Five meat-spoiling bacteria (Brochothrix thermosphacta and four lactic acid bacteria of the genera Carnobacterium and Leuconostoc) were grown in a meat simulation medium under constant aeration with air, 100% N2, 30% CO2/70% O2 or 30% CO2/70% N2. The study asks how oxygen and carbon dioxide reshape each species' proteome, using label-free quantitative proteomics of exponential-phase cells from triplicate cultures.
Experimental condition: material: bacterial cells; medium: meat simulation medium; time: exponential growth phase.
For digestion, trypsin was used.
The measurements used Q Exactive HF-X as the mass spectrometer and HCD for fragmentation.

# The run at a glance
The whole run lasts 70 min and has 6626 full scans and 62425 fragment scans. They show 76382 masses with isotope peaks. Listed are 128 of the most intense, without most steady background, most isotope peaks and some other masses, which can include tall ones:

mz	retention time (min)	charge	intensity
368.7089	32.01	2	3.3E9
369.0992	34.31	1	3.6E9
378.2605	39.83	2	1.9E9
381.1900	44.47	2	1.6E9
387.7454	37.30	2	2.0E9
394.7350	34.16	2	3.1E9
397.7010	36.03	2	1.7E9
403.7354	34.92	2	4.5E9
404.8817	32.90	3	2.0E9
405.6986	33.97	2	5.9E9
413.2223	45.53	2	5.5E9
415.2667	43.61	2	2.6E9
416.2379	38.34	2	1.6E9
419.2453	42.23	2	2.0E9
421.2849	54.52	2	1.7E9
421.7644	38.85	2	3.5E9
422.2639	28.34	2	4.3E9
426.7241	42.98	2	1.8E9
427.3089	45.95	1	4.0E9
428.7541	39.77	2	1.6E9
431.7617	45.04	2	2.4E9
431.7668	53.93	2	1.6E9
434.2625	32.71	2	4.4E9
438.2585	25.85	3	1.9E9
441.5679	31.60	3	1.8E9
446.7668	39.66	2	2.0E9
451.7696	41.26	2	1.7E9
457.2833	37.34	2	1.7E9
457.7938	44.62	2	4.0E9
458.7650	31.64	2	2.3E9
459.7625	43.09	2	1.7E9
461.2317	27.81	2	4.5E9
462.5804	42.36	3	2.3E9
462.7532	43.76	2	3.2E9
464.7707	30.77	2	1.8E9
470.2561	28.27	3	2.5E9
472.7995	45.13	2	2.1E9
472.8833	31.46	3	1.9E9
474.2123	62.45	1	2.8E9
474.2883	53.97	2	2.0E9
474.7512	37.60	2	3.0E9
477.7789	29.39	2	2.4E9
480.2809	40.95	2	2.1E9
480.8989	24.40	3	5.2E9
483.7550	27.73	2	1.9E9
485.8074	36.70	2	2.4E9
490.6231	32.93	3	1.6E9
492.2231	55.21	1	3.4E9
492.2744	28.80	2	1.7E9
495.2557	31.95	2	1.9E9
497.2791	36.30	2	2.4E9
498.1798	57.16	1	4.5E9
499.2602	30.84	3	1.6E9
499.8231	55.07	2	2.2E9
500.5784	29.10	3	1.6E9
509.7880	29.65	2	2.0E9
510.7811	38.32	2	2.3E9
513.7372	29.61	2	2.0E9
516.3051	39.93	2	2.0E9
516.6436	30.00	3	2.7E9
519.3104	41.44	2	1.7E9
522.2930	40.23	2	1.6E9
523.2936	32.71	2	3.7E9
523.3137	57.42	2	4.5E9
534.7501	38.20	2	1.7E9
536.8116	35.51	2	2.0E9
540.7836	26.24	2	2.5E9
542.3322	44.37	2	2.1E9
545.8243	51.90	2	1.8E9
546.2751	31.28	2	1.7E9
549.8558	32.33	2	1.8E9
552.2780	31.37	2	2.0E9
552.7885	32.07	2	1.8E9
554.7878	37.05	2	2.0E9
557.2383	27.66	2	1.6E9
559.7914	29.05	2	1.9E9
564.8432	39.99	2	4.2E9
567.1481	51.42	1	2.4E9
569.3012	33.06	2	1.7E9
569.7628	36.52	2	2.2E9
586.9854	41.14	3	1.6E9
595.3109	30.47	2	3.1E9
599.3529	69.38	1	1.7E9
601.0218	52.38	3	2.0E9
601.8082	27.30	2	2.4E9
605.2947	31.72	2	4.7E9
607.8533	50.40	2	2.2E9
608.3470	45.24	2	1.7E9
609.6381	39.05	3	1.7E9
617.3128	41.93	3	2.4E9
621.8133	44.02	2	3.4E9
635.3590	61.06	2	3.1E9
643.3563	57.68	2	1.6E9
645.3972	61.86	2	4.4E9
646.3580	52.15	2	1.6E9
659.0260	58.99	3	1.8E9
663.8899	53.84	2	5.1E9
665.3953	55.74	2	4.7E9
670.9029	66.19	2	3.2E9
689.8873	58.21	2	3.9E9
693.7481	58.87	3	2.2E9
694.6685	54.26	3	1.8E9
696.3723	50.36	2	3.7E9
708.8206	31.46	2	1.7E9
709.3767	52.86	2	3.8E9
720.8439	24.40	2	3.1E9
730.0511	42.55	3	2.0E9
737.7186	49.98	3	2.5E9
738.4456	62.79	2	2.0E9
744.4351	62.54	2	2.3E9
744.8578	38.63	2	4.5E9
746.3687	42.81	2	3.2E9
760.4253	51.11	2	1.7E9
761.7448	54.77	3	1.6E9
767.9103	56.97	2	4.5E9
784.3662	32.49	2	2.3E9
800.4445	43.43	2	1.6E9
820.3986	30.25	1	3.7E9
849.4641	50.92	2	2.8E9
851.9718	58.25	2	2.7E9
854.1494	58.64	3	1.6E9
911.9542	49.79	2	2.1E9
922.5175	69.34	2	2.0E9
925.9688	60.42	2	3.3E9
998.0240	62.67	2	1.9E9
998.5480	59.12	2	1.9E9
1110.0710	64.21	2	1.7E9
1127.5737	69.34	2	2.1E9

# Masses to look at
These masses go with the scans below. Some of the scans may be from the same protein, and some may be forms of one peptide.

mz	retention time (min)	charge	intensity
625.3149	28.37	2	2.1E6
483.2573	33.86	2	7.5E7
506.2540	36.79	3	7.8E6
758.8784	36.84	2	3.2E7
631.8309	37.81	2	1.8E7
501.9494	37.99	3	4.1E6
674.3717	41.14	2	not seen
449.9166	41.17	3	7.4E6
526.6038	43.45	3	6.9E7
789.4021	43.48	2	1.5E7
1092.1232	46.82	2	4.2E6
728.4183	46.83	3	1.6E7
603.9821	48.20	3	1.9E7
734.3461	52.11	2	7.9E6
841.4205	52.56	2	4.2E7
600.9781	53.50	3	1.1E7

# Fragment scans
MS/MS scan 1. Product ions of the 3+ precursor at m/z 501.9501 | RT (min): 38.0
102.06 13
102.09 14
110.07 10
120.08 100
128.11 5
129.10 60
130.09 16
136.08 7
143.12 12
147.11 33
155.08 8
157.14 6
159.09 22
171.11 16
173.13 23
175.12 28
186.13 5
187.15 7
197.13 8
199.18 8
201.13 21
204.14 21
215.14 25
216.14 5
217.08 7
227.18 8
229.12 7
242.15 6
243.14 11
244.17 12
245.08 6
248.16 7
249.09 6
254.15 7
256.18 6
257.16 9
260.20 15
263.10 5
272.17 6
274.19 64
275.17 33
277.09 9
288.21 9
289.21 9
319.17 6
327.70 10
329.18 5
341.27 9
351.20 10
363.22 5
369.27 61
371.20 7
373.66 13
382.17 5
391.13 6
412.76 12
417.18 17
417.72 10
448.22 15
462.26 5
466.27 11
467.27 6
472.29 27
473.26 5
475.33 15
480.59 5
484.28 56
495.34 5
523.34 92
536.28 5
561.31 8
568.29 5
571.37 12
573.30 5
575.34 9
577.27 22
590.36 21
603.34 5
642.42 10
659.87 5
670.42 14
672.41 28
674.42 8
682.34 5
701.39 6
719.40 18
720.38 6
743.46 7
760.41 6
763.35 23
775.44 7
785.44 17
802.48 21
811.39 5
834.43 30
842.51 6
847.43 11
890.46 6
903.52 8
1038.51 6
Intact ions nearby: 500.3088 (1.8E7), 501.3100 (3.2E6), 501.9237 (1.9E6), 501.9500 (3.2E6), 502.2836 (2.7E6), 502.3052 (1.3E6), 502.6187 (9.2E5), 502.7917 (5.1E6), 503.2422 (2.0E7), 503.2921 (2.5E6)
What each peak is:
147.11  y1
260.20  y2
475.33  y4
590.36  y5
719.40  y6
834.43  y7
417.72  y7++
256.18  b2
369.27  b3
523.34  b5
670.42  b6
785.44  b7
129.10  y1-H2O
130.09  y1-NH3
701.39  y6-H2O
351.20  y6-H2O++
341.27  a3
642.42  a6
417.18  PGFD internal
102.06  imm(E)
120.08  imm(F)
Match: RVLPGFDEDSKIK
Confidence: 99%

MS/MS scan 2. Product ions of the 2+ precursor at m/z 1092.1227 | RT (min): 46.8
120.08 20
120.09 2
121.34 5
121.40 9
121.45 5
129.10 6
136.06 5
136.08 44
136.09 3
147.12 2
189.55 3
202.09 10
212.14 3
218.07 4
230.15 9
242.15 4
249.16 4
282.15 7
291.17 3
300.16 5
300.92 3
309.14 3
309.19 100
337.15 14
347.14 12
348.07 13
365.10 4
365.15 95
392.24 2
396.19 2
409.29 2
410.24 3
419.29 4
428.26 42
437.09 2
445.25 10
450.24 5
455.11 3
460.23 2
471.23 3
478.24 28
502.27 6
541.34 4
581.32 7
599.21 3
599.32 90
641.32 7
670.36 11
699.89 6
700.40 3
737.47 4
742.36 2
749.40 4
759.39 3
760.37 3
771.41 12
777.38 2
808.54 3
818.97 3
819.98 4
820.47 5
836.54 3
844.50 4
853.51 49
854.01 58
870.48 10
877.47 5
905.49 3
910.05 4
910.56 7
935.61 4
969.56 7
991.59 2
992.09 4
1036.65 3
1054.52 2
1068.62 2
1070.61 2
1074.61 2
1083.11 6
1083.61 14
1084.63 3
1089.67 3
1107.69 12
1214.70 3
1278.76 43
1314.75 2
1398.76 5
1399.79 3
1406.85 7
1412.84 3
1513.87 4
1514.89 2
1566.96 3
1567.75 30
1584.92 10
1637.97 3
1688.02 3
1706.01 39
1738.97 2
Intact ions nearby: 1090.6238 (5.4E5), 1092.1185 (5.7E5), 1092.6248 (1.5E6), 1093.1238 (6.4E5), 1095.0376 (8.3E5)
What each peak is:
147.12  y1
291.17  y3
445.25  y5
502.27  y6
599.32  y7
670.36  y8
771.41  y9
870.48  y10
969.56  y11
1068.62  y12
1278.76  y14
1406.85  y15
1706.01  y18
853.51  y18++
910.05  y19++
991.59  y20++
202.09  b2
365.15  b3
478.24  b4
777.38  b7
905.49  b8
1214.70  b11
1412.84  b13
1513.87  b14
1584.92  b15
129.10  y1-H2O
581.32  y7-H2O
844.50  y18-H2O++
347.14  b3-H2O
460.23  b4-H2O
759.39  b7-H2O
760.37  b7-NH3
337.15  a3
450.24  a4
1083.11  parent-H2O++
1083.61  parent-NH3++
212.14  TK-H2O internal
230.15  TK internal
282.15  PTT-H2O internal
300.16  PTT internal
396.19  PGPGS internal
409.29  PIVV internal
428.26  PTTK internal
136.08  imm(Y)
854.01  y18++ 13C
910.56  y19++ 13C
992.09  y20++ 13C
Match: NSYIPTTKPIVVVTAPGPGSGK
Confidence: 99%

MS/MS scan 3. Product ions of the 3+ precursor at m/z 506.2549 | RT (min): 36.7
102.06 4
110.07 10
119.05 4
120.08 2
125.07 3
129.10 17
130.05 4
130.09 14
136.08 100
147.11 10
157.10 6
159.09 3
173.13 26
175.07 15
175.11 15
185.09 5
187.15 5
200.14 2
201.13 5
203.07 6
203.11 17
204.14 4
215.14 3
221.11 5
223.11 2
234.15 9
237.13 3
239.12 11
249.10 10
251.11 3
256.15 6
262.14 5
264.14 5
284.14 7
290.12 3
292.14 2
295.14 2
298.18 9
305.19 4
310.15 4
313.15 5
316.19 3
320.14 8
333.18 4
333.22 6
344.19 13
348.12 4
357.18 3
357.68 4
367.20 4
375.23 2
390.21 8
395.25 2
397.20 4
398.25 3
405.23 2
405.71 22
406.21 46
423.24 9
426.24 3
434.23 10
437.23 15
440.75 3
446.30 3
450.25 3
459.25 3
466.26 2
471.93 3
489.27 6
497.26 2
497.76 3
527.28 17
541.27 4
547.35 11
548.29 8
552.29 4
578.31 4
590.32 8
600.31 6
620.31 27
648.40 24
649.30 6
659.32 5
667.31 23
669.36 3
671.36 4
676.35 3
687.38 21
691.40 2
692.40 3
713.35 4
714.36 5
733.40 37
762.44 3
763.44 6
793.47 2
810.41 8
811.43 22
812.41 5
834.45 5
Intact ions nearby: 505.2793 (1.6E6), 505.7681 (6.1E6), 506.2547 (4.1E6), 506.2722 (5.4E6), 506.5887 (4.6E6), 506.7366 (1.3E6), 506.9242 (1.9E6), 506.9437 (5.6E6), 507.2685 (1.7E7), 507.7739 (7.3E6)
What each peak is:
147.11  y1
262.14  y2
375.23  y3
489.27  y4
590.32  y5
687.38  y6
344.19  y6++
239.12  b2
310.15  b3
423.24  b4
552.29  b5
667.31  b6
129.10  y1-H2O
130.09  y1-NH3
669.36  y6-H2O
221.11  b2-H2O
292.14  b3-H2O
405.23  b4-H2O
649.30  b6-H2O
395.25  a4
295.14  PTN-H2O internal
313.15  PTN internal
426.24  PTNI internal
541.27  PTNID internal
102.06  imm(E)
110.07  imm(H)
136.08  imm(Y)
Match: HTAIEDYPTNIDK
Confidence: 99%

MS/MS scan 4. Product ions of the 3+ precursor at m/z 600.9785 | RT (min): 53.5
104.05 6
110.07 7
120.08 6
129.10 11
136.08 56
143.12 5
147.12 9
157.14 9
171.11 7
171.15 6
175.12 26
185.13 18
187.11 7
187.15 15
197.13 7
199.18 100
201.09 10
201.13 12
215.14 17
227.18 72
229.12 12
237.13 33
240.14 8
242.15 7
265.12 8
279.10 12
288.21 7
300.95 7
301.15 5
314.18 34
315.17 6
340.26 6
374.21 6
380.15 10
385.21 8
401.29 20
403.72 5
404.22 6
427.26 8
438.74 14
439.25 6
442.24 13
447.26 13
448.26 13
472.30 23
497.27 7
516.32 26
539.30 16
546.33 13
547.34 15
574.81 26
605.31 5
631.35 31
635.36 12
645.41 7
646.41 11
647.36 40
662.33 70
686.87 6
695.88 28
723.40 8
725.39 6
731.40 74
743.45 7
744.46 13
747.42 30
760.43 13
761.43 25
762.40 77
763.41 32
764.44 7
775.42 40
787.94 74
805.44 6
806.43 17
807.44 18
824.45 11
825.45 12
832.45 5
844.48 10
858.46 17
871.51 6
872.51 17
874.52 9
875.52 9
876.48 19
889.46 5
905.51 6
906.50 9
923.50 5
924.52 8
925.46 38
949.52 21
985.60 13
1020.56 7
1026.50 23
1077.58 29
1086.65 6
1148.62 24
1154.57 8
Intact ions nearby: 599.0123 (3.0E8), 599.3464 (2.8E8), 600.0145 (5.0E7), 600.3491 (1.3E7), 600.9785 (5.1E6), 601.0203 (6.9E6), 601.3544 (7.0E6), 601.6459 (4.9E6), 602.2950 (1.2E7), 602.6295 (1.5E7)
What each peak is:
175.12  y1
288.21  y2
401.29  y3
516.32  y4
647.36  y5
762.40  y6
925.46  y7
1026.50  y8
442.24  b4
605.31  b5
662.33  b6
775.42  b7
876.48  b8
438.74  b8++
1154.57  b10
858.46  b8-H2O
747.42  a7
380.15  TYD internal
104.05  imm(M)
136.08  imm(Y)
Match: IRGDYGITYDMDILR
Confidence: 99%
Likely also present: ILIAEIAGAGEKYPLSR, 3+, precursor 601.02. Ions: b2 227.18, b3 340.26, y4 472.30, y5 635.36, y8 949.52, y9 1020.56, y10 1077.58, y11 1148.62

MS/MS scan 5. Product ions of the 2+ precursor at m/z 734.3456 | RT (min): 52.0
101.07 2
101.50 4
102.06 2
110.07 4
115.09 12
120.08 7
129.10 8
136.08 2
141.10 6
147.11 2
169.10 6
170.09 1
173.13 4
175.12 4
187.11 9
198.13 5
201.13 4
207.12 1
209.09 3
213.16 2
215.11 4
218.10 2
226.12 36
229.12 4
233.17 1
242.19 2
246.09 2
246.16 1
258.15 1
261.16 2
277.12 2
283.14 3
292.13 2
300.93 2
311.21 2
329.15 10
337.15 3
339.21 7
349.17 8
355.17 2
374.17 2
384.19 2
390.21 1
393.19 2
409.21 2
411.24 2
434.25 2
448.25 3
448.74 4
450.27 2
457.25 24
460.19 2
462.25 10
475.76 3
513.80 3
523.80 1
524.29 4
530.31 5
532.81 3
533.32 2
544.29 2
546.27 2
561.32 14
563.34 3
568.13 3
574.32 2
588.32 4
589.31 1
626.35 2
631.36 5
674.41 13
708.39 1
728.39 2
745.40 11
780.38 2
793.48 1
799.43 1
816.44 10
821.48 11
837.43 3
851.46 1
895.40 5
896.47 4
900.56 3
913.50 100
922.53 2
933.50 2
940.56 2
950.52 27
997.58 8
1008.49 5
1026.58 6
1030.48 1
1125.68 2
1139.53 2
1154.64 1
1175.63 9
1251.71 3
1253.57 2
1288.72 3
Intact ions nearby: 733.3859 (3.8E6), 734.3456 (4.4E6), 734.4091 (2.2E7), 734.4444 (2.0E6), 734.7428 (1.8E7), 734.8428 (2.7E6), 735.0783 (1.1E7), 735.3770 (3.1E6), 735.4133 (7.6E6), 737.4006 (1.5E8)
What each peak is:
147.11  y1
409.21  y3
546.27  y4
780.38  y6
895.40  y7
1008.49  y8
1139.53  y9
1253.57  y10
215.11  b2
329.15  b3
460.19  b4
129.10  y1-H2O
187.11  a2
110.07  imm(H)
120.08  imm(F)
Match: DVNMIDSFHFDK
Confidence: 90%
Likely also present: PNHIVLFEPQIPANTGNIAR, 3+, precursor 734.41. Ions: y1 175.12, y2 246.16, b3 349.17, b4 462.25, y5 530.31, b5 561.32, y6 631.36, b6 674.41, y7 745.40, y8 816.44, b7 821.48, y9 913.50, b8 950.52, y10 1026.58, y11 1154.64, b10 1175.63, b11 1288.72

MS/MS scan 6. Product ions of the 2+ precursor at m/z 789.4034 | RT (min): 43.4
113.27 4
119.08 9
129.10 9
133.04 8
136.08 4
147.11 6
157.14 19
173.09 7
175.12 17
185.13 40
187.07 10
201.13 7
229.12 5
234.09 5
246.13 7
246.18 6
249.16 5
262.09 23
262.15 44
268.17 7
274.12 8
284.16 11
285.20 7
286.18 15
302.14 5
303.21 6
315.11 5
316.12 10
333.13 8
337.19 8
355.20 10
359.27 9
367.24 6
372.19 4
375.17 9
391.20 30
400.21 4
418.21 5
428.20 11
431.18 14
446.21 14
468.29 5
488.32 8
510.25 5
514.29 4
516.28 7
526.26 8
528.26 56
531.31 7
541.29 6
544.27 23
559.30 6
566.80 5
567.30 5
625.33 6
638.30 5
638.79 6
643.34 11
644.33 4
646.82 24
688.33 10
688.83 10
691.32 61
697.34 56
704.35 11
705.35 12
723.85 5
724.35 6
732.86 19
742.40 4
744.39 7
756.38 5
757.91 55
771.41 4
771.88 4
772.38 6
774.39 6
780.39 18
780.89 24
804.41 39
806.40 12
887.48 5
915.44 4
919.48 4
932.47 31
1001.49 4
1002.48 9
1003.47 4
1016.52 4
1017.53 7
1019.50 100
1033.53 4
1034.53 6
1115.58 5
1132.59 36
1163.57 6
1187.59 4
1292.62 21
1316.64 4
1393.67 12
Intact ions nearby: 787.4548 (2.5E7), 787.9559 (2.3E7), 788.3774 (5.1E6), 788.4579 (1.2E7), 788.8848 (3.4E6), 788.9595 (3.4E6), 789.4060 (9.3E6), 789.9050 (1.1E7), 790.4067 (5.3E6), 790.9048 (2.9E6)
What each peak is:
175.12  y1
262.15  y2
391.20  y3
528.26  y4
691.32  y5
804.41  y6
932.47  y7
1019.50  y8
510.25  y8++
1132.59  y9
566.80  y9++
1292.62  y10
646.82  y10++
1393.67  y11
697.34  y11++
732.86  y12++
185.13  b2
286.18  b3
446.21  b4
559.30  b5
774.39  b7
887.48  b8
1187.59  b10
1316.64  b11
915.44  y7-NH3
1001.49  y8-H2O
1002.48  y8-NH3
638.30  y10-NH3++
688.33  y11-H2O++
723.85  y12-H2O++
724.35  y12-NH3++
268.17  b3-H2O
428.20  b4-H2O
541.29  b5-H2O
756.38  b7-H2O
157.14  a2
780.39  parent-H2O++
780.89  parent-NH3++
173.09  AT internal
201.13  LS internal
234.09  TC[Carbamidomethyl]-CO internal
246.13  C[Carbamidomethyl]L-CO internal
262.09  TC[Carbamidomethyl] internal
274.12  C[Carbamidomethyl]L internal
315.11  ATC[Carbamidomethyl]-H2O internal
333.13  ATC[Carbamidomethyl] internal
375.17  TC[Carbamidomethyl]L internal
133.04  imm(C(cam))
136.08  imm(Y)
567.30  y9++ 13C
688.83  y11-H2O++ 13C
Match: LATC[Carbamidomethyl]LSQLYHESR
Confidence: 99%

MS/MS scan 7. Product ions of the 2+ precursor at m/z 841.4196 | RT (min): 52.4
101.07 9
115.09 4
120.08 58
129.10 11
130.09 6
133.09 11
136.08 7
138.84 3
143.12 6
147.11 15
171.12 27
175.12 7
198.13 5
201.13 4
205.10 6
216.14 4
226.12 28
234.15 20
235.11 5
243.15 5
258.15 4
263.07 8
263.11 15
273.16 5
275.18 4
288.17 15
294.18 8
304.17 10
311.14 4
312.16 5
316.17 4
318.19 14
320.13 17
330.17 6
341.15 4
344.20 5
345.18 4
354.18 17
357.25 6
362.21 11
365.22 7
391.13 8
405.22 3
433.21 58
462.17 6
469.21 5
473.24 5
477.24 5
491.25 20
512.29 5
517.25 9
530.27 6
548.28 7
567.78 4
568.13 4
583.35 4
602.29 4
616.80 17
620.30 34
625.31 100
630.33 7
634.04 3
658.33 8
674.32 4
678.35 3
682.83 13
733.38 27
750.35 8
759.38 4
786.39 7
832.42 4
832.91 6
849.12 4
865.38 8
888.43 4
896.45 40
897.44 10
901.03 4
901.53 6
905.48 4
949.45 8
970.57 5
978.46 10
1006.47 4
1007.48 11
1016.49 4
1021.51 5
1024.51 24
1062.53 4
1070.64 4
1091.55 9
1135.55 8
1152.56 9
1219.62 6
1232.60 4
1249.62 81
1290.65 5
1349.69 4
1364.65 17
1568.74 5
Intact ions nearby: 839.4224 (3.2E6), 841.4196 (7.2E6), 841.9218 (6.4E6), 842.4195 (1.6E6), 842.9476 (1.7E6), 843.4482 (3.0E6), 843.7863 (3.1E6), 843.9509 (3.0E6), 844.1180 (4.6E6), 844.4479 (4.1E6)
What each peak is:
147.11  y1
234.15  y2
362.21  y3
491.25  y4
620.30  y5
733.38  y6
896.45  y7
1024.51  y8
1152.56  y9
1249.62  y10
625.31  y10++
1364.65  y11
682.83  y11++
1568.74  y13
171.12  b2
318.19  b3
433.21  b4
530.27  b5
658.33  b6
786.39  b7
949.45  b8
1062.53  b9
129.10  y1-H2O
130.09  y1-NH3
216.14  y2-H2O
344.20  y3-H2O
345.18  y3-NH3
473.24  y4-H2O
602.29  y5-H2O
1007.48  y8-NH3
1135.55  y9-NH3
567.78  y9-H2O++
1232.60  y10-NH3
616.80  y10-NH3++
674.32  y11-NH3++
143.12  a2
405.22  a4
630.33  a6
832.42  parent-H2O++
832.91  parent-NH3++
198.13  PQ-CO internal
205.10  GF internal
226.12  PQ internal
235.11  FD-CO internal
263.11  FD internal
320.13  GFD internal
341.15  DPQ internal
354.18  PQQ internal
469.21  DPQQ internal
517.25  PQQY internal
759.38  PQQYIE internal
101.07  imm(Q)
120.08  imm(F)
136.08  imm(Y)
Match: IGFDPQQYIEEQSK
Confidence: 99%

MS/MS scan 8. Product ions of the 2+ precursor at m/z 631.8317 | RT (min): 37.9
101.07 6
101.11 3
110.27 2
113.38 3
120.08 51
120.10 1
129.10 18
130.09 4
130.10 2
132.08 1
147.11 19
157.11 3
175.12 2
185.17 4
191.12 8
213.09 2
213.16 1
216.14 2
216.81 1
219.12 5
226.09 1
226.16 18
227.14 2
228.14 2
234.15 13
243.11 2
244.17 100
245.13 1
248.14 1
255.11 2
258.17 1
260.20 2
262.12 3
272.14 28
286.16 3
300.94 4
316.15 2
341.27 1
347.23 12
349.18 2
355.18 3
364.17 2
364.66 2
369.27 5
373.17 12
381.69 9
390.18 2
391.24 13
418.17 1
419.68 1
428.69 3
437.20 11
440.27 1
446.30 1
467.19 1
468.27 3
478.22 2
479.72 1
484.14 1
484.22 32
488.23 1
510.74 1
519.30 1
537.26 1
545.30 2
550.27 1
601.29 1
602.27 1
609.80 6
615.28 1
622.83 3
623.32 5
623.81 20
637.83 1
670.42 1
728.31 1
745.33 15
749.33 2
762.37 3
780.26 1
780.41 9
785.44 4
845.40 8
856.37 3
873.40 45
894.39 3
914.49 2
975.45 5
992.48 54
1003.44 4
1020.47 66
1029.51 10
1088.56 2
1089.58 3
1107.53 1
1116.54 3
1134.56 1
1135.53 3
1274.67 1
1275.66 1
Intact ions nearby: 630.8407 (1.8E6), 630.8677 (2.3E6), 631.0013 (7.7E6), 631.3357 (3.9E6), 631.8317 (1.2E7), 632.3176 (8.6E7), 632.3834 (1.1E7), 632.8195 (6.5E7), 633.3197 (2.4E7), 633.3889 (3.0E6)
Compared with scan 1, the neutral mass is about 241.18 Da lighter. Recurring here: scan 1's b3, b6, b7 and y1. Shifted by that mass: scan 1's y4 to 234.15 (y2 here), y5 to 349.18 (y3 here), y6 to 478.22 (y4 here).
What each peak is:
147.11  y1
234.15  y2
349.18  y3
478.22  y4
894.39  y8
369.27  b3
670.42  b6
785.44  b7
914.49  b8
1029.51  b9
1116.54  b10
129.10  y1-H2O
130.09  y1-NH3
216.14  y2-H2O
341.27  a3
622.83  parent-H2O++
623.32  parent-NH3++
101.11  imm(K)
120.08  imm(F)
Match: RVLPGFDEDSK
Confidence: 99%

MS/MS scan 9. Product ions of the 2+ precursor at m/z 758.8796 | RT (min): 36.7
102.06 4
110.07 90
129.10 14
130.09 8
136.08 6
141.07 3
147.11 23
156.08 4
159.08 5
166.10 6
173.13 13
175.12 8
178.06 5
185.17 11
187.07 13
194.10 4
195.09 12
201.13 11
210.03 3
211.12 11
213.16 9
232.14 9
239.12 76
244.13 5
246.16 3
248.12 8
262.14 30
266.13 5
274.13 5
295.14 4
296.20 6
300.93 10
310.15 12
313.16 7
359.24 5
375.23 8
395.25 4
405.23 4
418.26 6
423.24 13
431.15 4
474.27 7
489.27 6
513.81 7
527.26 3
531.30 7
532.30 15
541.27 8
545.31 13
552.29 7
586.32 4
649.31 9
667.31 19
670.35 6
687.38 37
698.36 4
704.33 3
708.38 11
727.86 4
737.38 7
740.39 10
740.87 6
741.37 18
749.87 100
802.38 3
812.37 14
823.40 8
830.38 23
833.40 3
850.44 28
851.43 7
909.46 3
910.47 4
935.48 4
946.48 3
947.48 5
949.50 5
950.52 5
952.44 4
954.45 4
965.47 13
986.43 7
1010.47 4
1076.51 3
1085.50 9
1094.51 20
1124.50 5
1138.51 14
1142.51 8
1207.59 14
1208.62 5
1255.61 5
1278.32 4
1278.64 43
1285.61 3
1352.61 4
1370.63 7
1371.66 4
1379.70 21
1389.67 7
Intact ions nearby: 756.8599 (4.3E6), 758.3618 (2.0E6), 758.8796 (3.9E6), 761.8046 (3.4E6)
Same neutral mass as scan 3, at another charge and at about the same time. Recurring here: that scan's b4, b5, b6, y1, y2, y3, y4 and y6.
What each peak is:
147.11  y1
262.14  y2
375.23  y3
489.27  y4
687.38  y6
850.44  y7
965.47  y8
1094.51  y9
1207.59  y10
1278.64  y11
1379.70  y12
239.12  b2
310.15  b3
423.24  b4
552.29  b5
667.31  b6
830.38  b7
1142.51  b10
1255.61  b11
1370.63  b12
129.10  y1-H2O
130.09  y1-NH3
244.13  y2-H2O
670.35  y6-NH3
833.40  y7-NH3
1076.51  y9-H2O
405.23  b4-H2O
649.31  b6-H2O
812.37  b7-H2O
1010.47  b9-H2O
1124.50  b10-H2O
1352.61  b12-H2O
211.12  a2
802.38  a7
749.87  parent-H2O++
295.14  PTN-H2O internal
313.16  PTN internal
541.27  PTNID internal
102.06  imm(E)
110.07  imm(H)
136.08  imm(Y)
Match: HTAIEDYPTNIDK
Confidence: 99%

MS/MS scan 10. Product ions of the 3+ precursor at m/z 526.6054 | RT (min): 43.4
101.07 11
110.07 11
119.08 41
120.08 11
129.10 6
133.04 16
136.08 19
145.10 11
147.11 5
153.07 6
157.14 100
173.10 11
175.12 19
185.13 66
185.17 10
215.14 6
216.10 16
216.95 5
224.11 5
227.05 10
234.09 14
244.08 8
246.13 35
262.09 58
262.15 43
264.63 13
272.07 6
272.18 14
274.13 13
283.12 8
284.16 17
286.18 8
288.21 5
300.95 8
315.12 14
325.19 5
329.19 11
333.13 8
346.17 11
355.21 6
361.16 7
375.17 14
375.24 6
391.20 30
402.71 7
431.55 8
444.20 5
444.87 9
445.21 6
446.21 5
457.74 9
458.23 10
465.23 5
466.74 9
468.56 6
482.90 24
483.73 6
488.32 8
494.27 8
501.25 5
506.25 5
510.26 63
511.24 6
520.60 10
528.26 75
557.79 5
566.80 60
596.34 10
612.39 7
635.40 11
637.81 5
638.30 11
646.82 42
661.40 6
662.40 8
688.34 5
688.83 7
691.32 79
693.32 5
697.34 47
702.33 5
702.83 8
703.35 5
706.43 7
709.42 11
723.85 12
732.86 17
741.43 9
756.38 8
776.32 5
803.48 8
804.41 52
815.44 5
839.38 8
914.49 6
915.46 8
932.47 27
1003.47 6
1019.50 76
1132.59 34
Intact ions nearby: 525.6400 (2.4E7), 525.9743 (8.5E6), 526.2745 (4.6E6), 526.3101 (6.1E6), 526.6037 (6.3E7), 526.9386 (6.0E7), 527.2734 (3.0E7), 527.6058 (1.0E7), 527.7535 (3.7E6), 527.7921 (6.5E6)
The same neutral mass as scan 6, at another charge and at about the same time. The peaks in common include scan 6's y7, y8, y8++, y9, y9++, y10++, y11++ and y12++.
What each peak is:
175.12  y1
262.15  y2
391.20  y3
528.26  y4
264.63  y4++
691.32  y5
346.17  y5++
804.41  y6
402.71  y6++
932.47  y7
466.74  y7++
1019.50  y8
510.26  y8++
1132.59  y9
566.80  y9++
646.82  y10++
431.55  y10+++
697.34  y11++
465.23  y11+++
732.86  y12++
185.13  b2
286.18  b3
446.21  b4
457.74  y7-H2O++
458.23  y7-NH3++
501.25  y8-H2O++
557.79  y9-H2O++
637.81  y10-H2O++
638.30  y10-NH3++
688.34  y11-H2O++
688.83  y11-NH3++
723.85  y12-H2O++
756.38  b7-H2O
157.14  a2
520.60  parent-H2O+++
145.10  AT-CO internal
173.10  AT internal
216.10  SQ internal
234.09  TC[Carbamidomethyl]-CO internal
244.08  TC[Carbamidomethyl]-H2O internal
246.13  C[Carbamidomethyl]L-CO internal
262.09  TC[Carbamidomethyl] internal
274.13  C[Carbamidomethyl]L internal
315.12  ATC[Carbamidomethyl]-H2O internal
329.19  LSQ internal
333.13  ATC[Carbamidomethyl] internal
361.16  C[Carbamidomethyl]LS internal
375.17  TC[Carbamidomethyl]L internal
101.07  imm(Q)
110.07  imm(H)
133.04  imm(C(cam))
136.08  imm(Y)
Match: LATC[Carbamidomethyl]LSQLYHESR
Confidence: 99%

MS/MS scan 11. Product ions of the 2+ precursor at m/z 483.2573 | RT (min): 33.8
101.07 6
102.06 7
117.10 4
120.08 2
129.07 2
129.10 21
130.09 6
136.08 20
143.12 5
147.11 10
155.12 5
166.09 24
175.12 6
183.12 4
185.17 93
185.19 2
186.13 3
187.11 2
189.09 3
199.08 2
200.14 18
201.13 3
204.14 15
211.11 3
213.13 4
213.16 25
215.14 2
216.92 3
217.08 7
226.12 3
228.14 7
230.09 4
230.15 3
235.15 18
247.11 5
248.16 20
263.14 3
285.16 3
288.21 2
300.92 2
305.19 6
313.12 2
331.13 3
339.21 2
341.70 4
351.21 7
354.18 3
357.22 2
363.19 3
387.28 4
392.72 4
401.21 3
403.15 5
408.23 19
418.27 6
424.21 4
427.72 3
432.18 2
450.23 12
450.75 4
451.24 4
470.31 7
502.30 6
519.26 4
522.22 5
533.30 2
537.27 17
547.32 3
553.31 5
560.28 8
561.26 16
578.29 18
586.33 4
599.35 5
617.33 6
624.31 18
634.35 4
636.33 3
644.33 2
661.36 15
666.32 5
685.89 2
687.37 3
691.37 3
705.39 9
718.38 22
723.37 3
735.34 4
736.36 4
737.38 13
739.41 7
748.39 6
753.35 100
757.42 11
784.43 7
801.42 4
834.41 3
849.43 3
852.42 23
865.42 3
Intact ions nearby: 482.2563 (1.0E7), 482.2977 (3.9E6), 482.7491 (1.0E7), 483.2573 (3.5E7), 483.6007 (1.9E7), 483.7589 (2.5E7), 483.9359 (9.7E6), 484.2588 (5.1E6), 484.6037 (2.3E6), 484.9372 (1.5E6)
What each peak is:
147.11  y1
204.14  y2
351.21  y3
408.23  y4
537.27  y5
666.32  y6
753.35  y7
852.42  y8
213.16  b2
129.10  y1-H2O
130.09  y1-NH3
186.13  y2-H2O
187.11  y2-NH3
519.26  y5-H2O
735.34  y7-H2O
834.41  y8-H2O
185.17  a2
403.15  SEEG internal
102.06  imm(E)
120.08  imm(F)
Match: IVSEEGFGK
Confidence: 99%
Likely also present: KVEIETGIQSDTK, 3+, precursor 483.27. Ions: y2 248.16, b3 357.22, y3 363.19, y4 450.23, b4 470.31, y5 578.29, b5 599.35, y6 691.37, y7 748.39, b7 757.42

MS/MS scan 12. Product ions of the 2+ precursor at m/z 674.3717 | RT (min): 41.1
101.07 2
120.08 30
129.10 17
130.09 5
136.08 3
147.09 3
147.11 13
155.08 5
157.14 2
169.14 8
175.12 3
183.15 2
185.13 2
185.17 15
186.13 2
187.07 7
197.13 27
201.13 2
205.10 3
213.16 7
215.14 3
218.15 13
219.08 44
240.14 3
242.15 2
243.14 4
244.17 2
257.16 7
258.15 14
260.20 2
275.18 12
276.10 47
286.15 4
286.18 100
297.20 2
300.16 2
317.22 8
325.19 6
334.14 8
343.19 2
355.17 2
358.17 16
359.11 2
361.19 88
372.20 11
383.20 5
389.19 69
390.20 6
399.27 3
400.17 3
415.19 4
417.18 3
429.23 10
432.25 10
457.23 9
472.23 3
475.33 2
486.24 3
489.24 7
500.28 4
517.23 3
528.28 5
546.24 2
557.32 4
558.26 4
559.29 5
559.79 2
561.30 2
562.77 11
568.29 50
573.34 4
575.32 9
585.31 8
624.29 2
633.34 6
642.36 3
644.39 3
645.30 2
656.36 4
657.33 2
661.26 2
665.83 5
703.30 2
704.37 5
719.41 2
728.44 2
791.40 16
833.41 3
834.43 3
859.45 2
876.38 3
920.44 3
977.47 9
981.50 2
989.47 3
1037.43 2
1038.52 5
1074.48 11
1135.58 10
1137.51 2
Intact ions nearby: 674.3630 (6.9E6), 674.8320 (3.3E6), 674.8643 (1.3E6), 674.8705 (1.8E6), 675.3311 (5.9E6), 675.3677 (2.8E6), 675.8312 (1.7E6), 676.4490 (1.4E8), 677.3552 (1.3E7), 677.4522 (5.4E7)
Compared with scan 1, this peptide measures about 156.10 Da lighter. Recurring here: that scan's y1, y2, y4, y6 and y7. Shifted by that mass: scan 1's b3 to 213.16 (b2 here).
What each peak is:
147.11  y1
260.20  y2
475.33  y4
719.41  y6
834.43  y7
981.50  y8
1038.52  y9
1135.58  y10
568.29  y10++
213.16  b2
129.10  y1-H2O
130.09  y1-NH3
559.29  y10-H2O++
185.17  a2
120.08  imm(F)
Match: VLPGFDEDSKIK
Confidence: 99%

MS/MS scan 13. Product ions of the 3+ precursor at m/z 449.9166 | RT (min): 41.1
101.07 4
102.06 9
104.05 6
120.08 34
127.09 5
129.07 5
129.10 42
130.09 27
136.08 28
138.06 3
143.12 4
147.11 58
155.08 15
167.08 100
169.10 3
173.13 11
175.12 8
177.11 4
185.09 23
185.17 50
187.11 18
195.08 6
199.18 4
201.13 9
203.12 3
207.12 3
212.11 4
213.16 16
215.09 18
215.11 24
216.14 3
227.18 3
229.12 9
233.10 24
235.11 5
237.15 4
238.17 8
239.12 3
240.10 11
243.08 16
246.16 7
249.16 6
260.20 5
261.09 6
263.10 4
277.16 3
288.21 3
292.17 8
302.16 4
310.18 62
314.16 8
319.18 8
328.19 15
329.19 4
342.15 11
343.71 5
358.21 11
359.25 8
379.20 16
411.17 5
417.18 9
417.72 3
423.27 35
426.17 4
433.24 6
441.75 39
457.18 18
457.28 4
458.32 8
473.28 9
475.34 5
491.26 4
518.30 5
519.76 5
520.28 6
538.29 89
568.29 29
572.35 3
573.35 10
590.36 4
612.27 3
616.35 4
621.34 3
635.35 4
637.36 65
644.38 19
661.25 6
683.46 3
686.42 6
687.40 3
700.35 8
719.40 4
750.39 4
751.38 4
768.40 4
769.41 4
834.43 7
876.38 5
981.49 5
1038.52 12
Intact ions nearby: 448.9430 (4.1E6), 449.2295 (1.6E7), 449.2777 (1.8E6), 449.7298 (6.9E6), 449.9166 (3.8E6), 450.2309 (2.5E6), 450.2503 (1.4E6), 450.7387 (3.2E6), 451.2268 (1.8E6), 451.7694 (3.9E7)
Same neutral mass as scan 12, at another charge and at about the same time. Recurring here: that scan's b2, y1, y2, y6, y7, y8, y9 and y10++.
What each peak is:
147.11  y1
260.20  y2
238.17  y4++
590.36  y5
719.40  y6
834.43  y7
417.72  y7++
981.49  y8
491.26  y8++
1038.52  y9
519.76  y9++
568.29  y10++
379.20  y10+++
213.16  b2
129.10  y1-H2O
130.09  y1-NH3
572.35  y5-H2O
185.17  a2
302.16  PGF internal
417.18  PGFD internal
661.25  PGFDED internal
102.06  imm(E)
120.08  imm(F)
Match: VLPGFDEDSKIK
Confidence: 99%

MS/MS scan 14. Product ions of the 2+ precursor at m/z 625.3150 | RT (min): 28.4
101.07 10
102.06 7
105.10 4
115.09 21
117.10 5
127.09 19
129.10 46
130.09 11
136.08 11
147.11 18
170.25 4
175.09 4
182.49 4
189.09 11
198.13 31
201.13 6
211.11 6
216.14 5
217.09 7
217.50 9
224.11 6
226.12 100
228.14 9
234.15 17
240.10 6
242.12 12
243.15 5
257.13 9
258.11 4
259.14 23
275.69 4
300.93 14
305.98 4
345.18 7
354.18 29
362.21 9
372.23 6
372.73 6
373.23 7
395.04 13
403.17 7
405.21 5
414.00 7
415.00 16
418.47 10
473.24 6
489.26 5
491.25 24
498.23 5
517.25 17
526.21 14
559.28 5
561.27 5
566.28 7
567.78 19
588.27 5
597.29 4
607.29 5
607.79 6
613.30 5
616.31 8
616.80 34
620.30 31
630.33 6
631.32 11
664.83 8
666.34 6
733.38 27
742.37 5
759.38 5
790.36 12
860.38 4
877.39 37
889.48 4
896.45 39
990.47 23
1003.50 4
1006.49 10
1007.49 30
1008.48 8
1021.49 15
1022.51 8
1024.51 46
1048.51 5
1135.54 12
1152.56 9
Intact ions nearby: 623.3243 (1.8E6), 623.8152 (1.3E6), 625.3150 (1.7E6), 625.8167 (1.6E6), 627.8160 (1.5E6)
Compared with scan 7, this peptide measures about 432.21 Da lighter. Recurring here: scan 7's y1, y2, y3, y4, y5, y6, y7 and y8. Moved by the same mass: scan 7's b6 to 226.12 (b2 here), b7 to 354.18 (b3 here), b8 to 517.25 (b4 here), b9 to 630.33 (b5 here).
What each peak is:
147.11  y1
234.15  y2
362.21  y3
491.25  y4
620.30  y5
733.38  y6
896.45  y7
1024.51  y8
226.12  b2
354.18  b3
517.25  b4
630.33  b5
759.38  b6
129.10  y1-H2O
130.09  y1-NH3
216.14  y2-H2O
345.18  y3-NH3
473.24  y4-H2O
1006.49  y8-H2O
1007.49  y8-NH3
1135.54  y9-NH3
567.78  y9-H2O++
198.13  a2
616.31  parent-H2O++
616.80  parent-NH3++
240.10  EQ-H2O internal
257.13  QQ internal
258.11  EQ internal
101.07  imm(Q)
102.06  imm(E)
136.08  imm(Y)
Match: PQQYIEEQSK
Confidence: 99%

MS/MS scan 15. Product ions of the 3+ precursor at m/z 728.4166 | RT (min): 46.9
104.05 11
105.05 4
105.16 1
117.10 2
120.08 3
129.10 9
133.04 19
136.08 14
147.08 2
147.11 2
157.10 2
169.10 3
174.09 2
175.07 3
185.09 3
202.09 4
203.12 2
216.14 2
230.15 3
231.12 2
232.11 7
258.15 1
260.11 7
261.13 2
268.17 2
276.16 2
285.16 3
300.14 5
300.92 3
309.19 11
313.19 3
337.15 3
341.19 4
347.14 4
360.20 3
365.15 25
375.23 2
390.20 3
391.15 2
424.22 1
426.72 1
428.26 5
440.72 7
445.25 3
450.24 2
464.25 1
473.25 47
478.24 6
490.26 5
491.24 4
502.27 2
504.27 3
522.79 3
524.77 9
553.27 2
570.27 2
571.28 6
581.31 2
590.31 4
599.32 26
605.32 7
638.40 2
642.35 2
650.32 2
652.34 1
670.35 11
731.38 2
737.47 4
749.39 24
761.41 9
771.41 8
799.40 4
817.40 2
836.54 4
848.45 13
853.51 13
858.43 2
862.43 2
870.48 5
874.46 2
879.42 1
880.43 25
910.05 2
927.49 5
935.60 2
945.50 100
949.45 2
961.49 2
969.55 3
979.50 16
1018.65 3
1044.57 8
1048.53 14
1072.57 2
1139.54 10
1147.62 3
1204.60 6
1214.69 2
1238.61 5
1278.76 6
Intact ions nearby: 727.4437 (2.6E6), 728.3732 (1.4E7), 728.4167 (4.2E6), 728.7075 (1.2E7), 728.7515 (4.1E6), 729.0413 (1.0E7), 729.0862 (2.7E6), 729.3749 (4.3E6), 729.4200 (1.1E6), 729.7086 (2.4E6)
Same neutral mass as scan 2, at another charge and at about the same time. Shared peaks include scan 2's y7, y8, y9, y10, y11, y14, y18++ and y19++.
What each peak is:
147.11  y1
445.25  y5
502.27  y6
599.32  y7
670.35  y8
771.41  y9
870.48  y10
969.55  y11
1278.76  y14
853.51  y18++
910.05  y19++
202.09  b2
365.15  b3
478.24  b4
1214.69  b11
129.10  y1-H2O
581.31  y7-H2O
347.14  b3-H2O
174.09  a2
337.15  a3
450.24  a4
428.26  PTTK internal
638.40  PTTKPI internal
136.08  imm(Y)
Match: NSYIPTTKPIVVVTAPGPGSGK
Confidence: 99%

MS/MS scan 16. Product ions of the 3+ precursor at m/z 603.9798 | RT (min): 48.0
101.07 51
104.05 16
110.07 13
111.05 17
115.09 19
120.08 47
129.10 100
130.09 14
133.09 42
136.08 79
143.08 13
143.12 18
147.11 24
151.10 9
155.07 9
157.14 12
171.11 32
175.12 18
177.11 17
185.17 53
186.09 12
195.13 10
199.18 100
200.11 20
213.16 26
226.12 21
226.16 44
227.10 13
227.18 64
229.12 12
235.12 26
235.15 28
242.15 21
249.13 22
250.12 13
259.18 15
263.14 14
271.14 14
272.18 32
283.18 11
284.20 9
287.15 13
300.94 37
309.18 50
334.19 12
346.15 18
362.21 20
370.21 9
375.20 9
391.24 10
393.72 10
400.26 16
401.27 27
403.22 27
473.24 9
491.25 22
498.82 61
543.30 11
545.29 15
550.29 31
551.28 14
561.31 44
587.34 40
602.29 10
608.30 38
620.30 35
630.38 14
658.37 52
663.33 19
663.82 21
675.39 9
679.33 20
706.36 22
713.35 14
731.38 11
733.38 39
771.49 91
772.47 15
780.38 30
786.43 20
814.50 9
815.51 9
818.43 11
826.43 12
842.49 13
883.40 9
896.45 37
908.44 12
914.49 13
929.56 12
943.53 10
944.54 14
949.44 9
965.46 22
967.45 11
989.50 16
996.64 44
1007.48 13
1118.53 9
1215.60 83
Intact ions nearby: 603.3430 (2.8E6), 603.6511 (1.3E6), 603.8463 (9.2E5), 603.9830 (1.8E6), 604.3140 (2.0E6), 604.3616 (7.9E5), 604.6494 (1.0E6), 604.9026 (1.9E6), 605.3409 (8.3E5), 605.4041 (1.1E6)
Relative to scan 7, the neutral mass is about 128.09 Da heavier. The peaks in common include scan 7's y1, y4, y5, y6 and y7. Shifted by that mass: that scan's b4 to 561.31 (b5 here), b6 to 786.43 (b7 here), b7 to 914.49 (b8 here).
What each peak is:
147.11  y1
491.25  y4
620.30  y5
733.38  y6
896.45  y7
561.31  b5
786.43  b7
393.72  b7++
914.49  b8
129.10  y1-H2O
130.09  y1-NH3
473.24  y4-H2O
602.29  y5-H2O
1007.48  y8-NH3
543.30  b5-H2O
780.38  b13-NH3++
101.07  imm(Q)
120.08  imm(F)
136.08  imm(Y)
Match: KIGFDPQQYIEEQSK
Confidence: 99%
Likely also present: RFPGSIIANM[Oxidation]TGFEPR, 3+, precursor 603.65. Ions: y1 175.12, y2 272.18, b5 545.29, b6 658.37, y6 706.36, b8 842.49

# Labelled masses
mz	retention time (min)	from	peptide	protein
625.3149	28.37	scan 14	PQQYIEEQSK	DUF1846 domain-containing protein (A0AAW9JT05)
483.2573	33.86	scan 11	IVSEEGFGK	DUF1846 domain-containing protein (A0AAW9JT05)
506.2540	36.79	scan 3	HTAIEDYPTNIDK	DUF1846 domain-containing protein (A0AAW9JT05)
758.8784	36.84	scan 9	HTAIEDYPTNIDK	DUF1846 domain-containing protein (A0AAW9JT05)
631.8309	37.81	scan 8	RVLPGFDEDSK	DUF1846 domain-containing protein (A0AAW9JT05)
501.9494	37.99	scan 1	RVLPGFDEDSKIK	DUF1846 domain-containing protein (A0AAW9JT05)
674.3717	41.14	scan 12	VLPGFDEDSKIK	DUF1846 domain-containing protein (A0AAW9JT05)
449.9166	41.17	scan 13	VLPGFDEDSKIK	DUF1846 domain-containing protein (A0AAW9JT05)
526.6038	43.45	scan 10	LATC[Carbamidomethyl]LSQLYHESR	DUF1846 domain-containing protein (A0AAW9JT05)
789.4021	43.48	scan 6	LATC[Carbamidomethyl]LSQLYHESR	DUF1846 domain-containing protein (A0AAW9JT05)
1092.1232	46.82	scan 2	NSYIPTTKPIVVVTAPGPGSGK	DUF1846 domain-containing protein (A0AAW9JT05)
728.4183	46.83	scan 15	NSYIPTTKPIVVVTAPGPGSGK	DUF1846 domain-containing protein (A0AAW9JT05)
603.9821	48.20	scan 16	KIGFDPQQYIEEQSK	DUF1846 domain-containing protein (A0AAW9JT05)
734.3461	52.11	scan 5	DVNMIDSFHFDK	DUF1846 domain-containing protein (A0AAW9JT05)
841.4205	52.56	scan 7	IGFDPQQYIEEQSK	DUF1846 domain-containing protein (A0AAW9JT05)
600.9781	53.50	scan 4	IRGDYGITYDMDILR	DUF1846 domain-containing protein (A0AAW9JT05)

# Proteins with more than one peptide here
- Scans 1, 2, 3, 4, 5, 6, 7, 8, 9, 10, 11, 12, 13, 14, 15 and 16: 12 peptides of DUF1846 domain-containing protein (RAK27_14905, A0AAW9JT05). These scans cover residues 3-17, 45-57, 82-96, 139-195 and 232-243 of its 502 residues.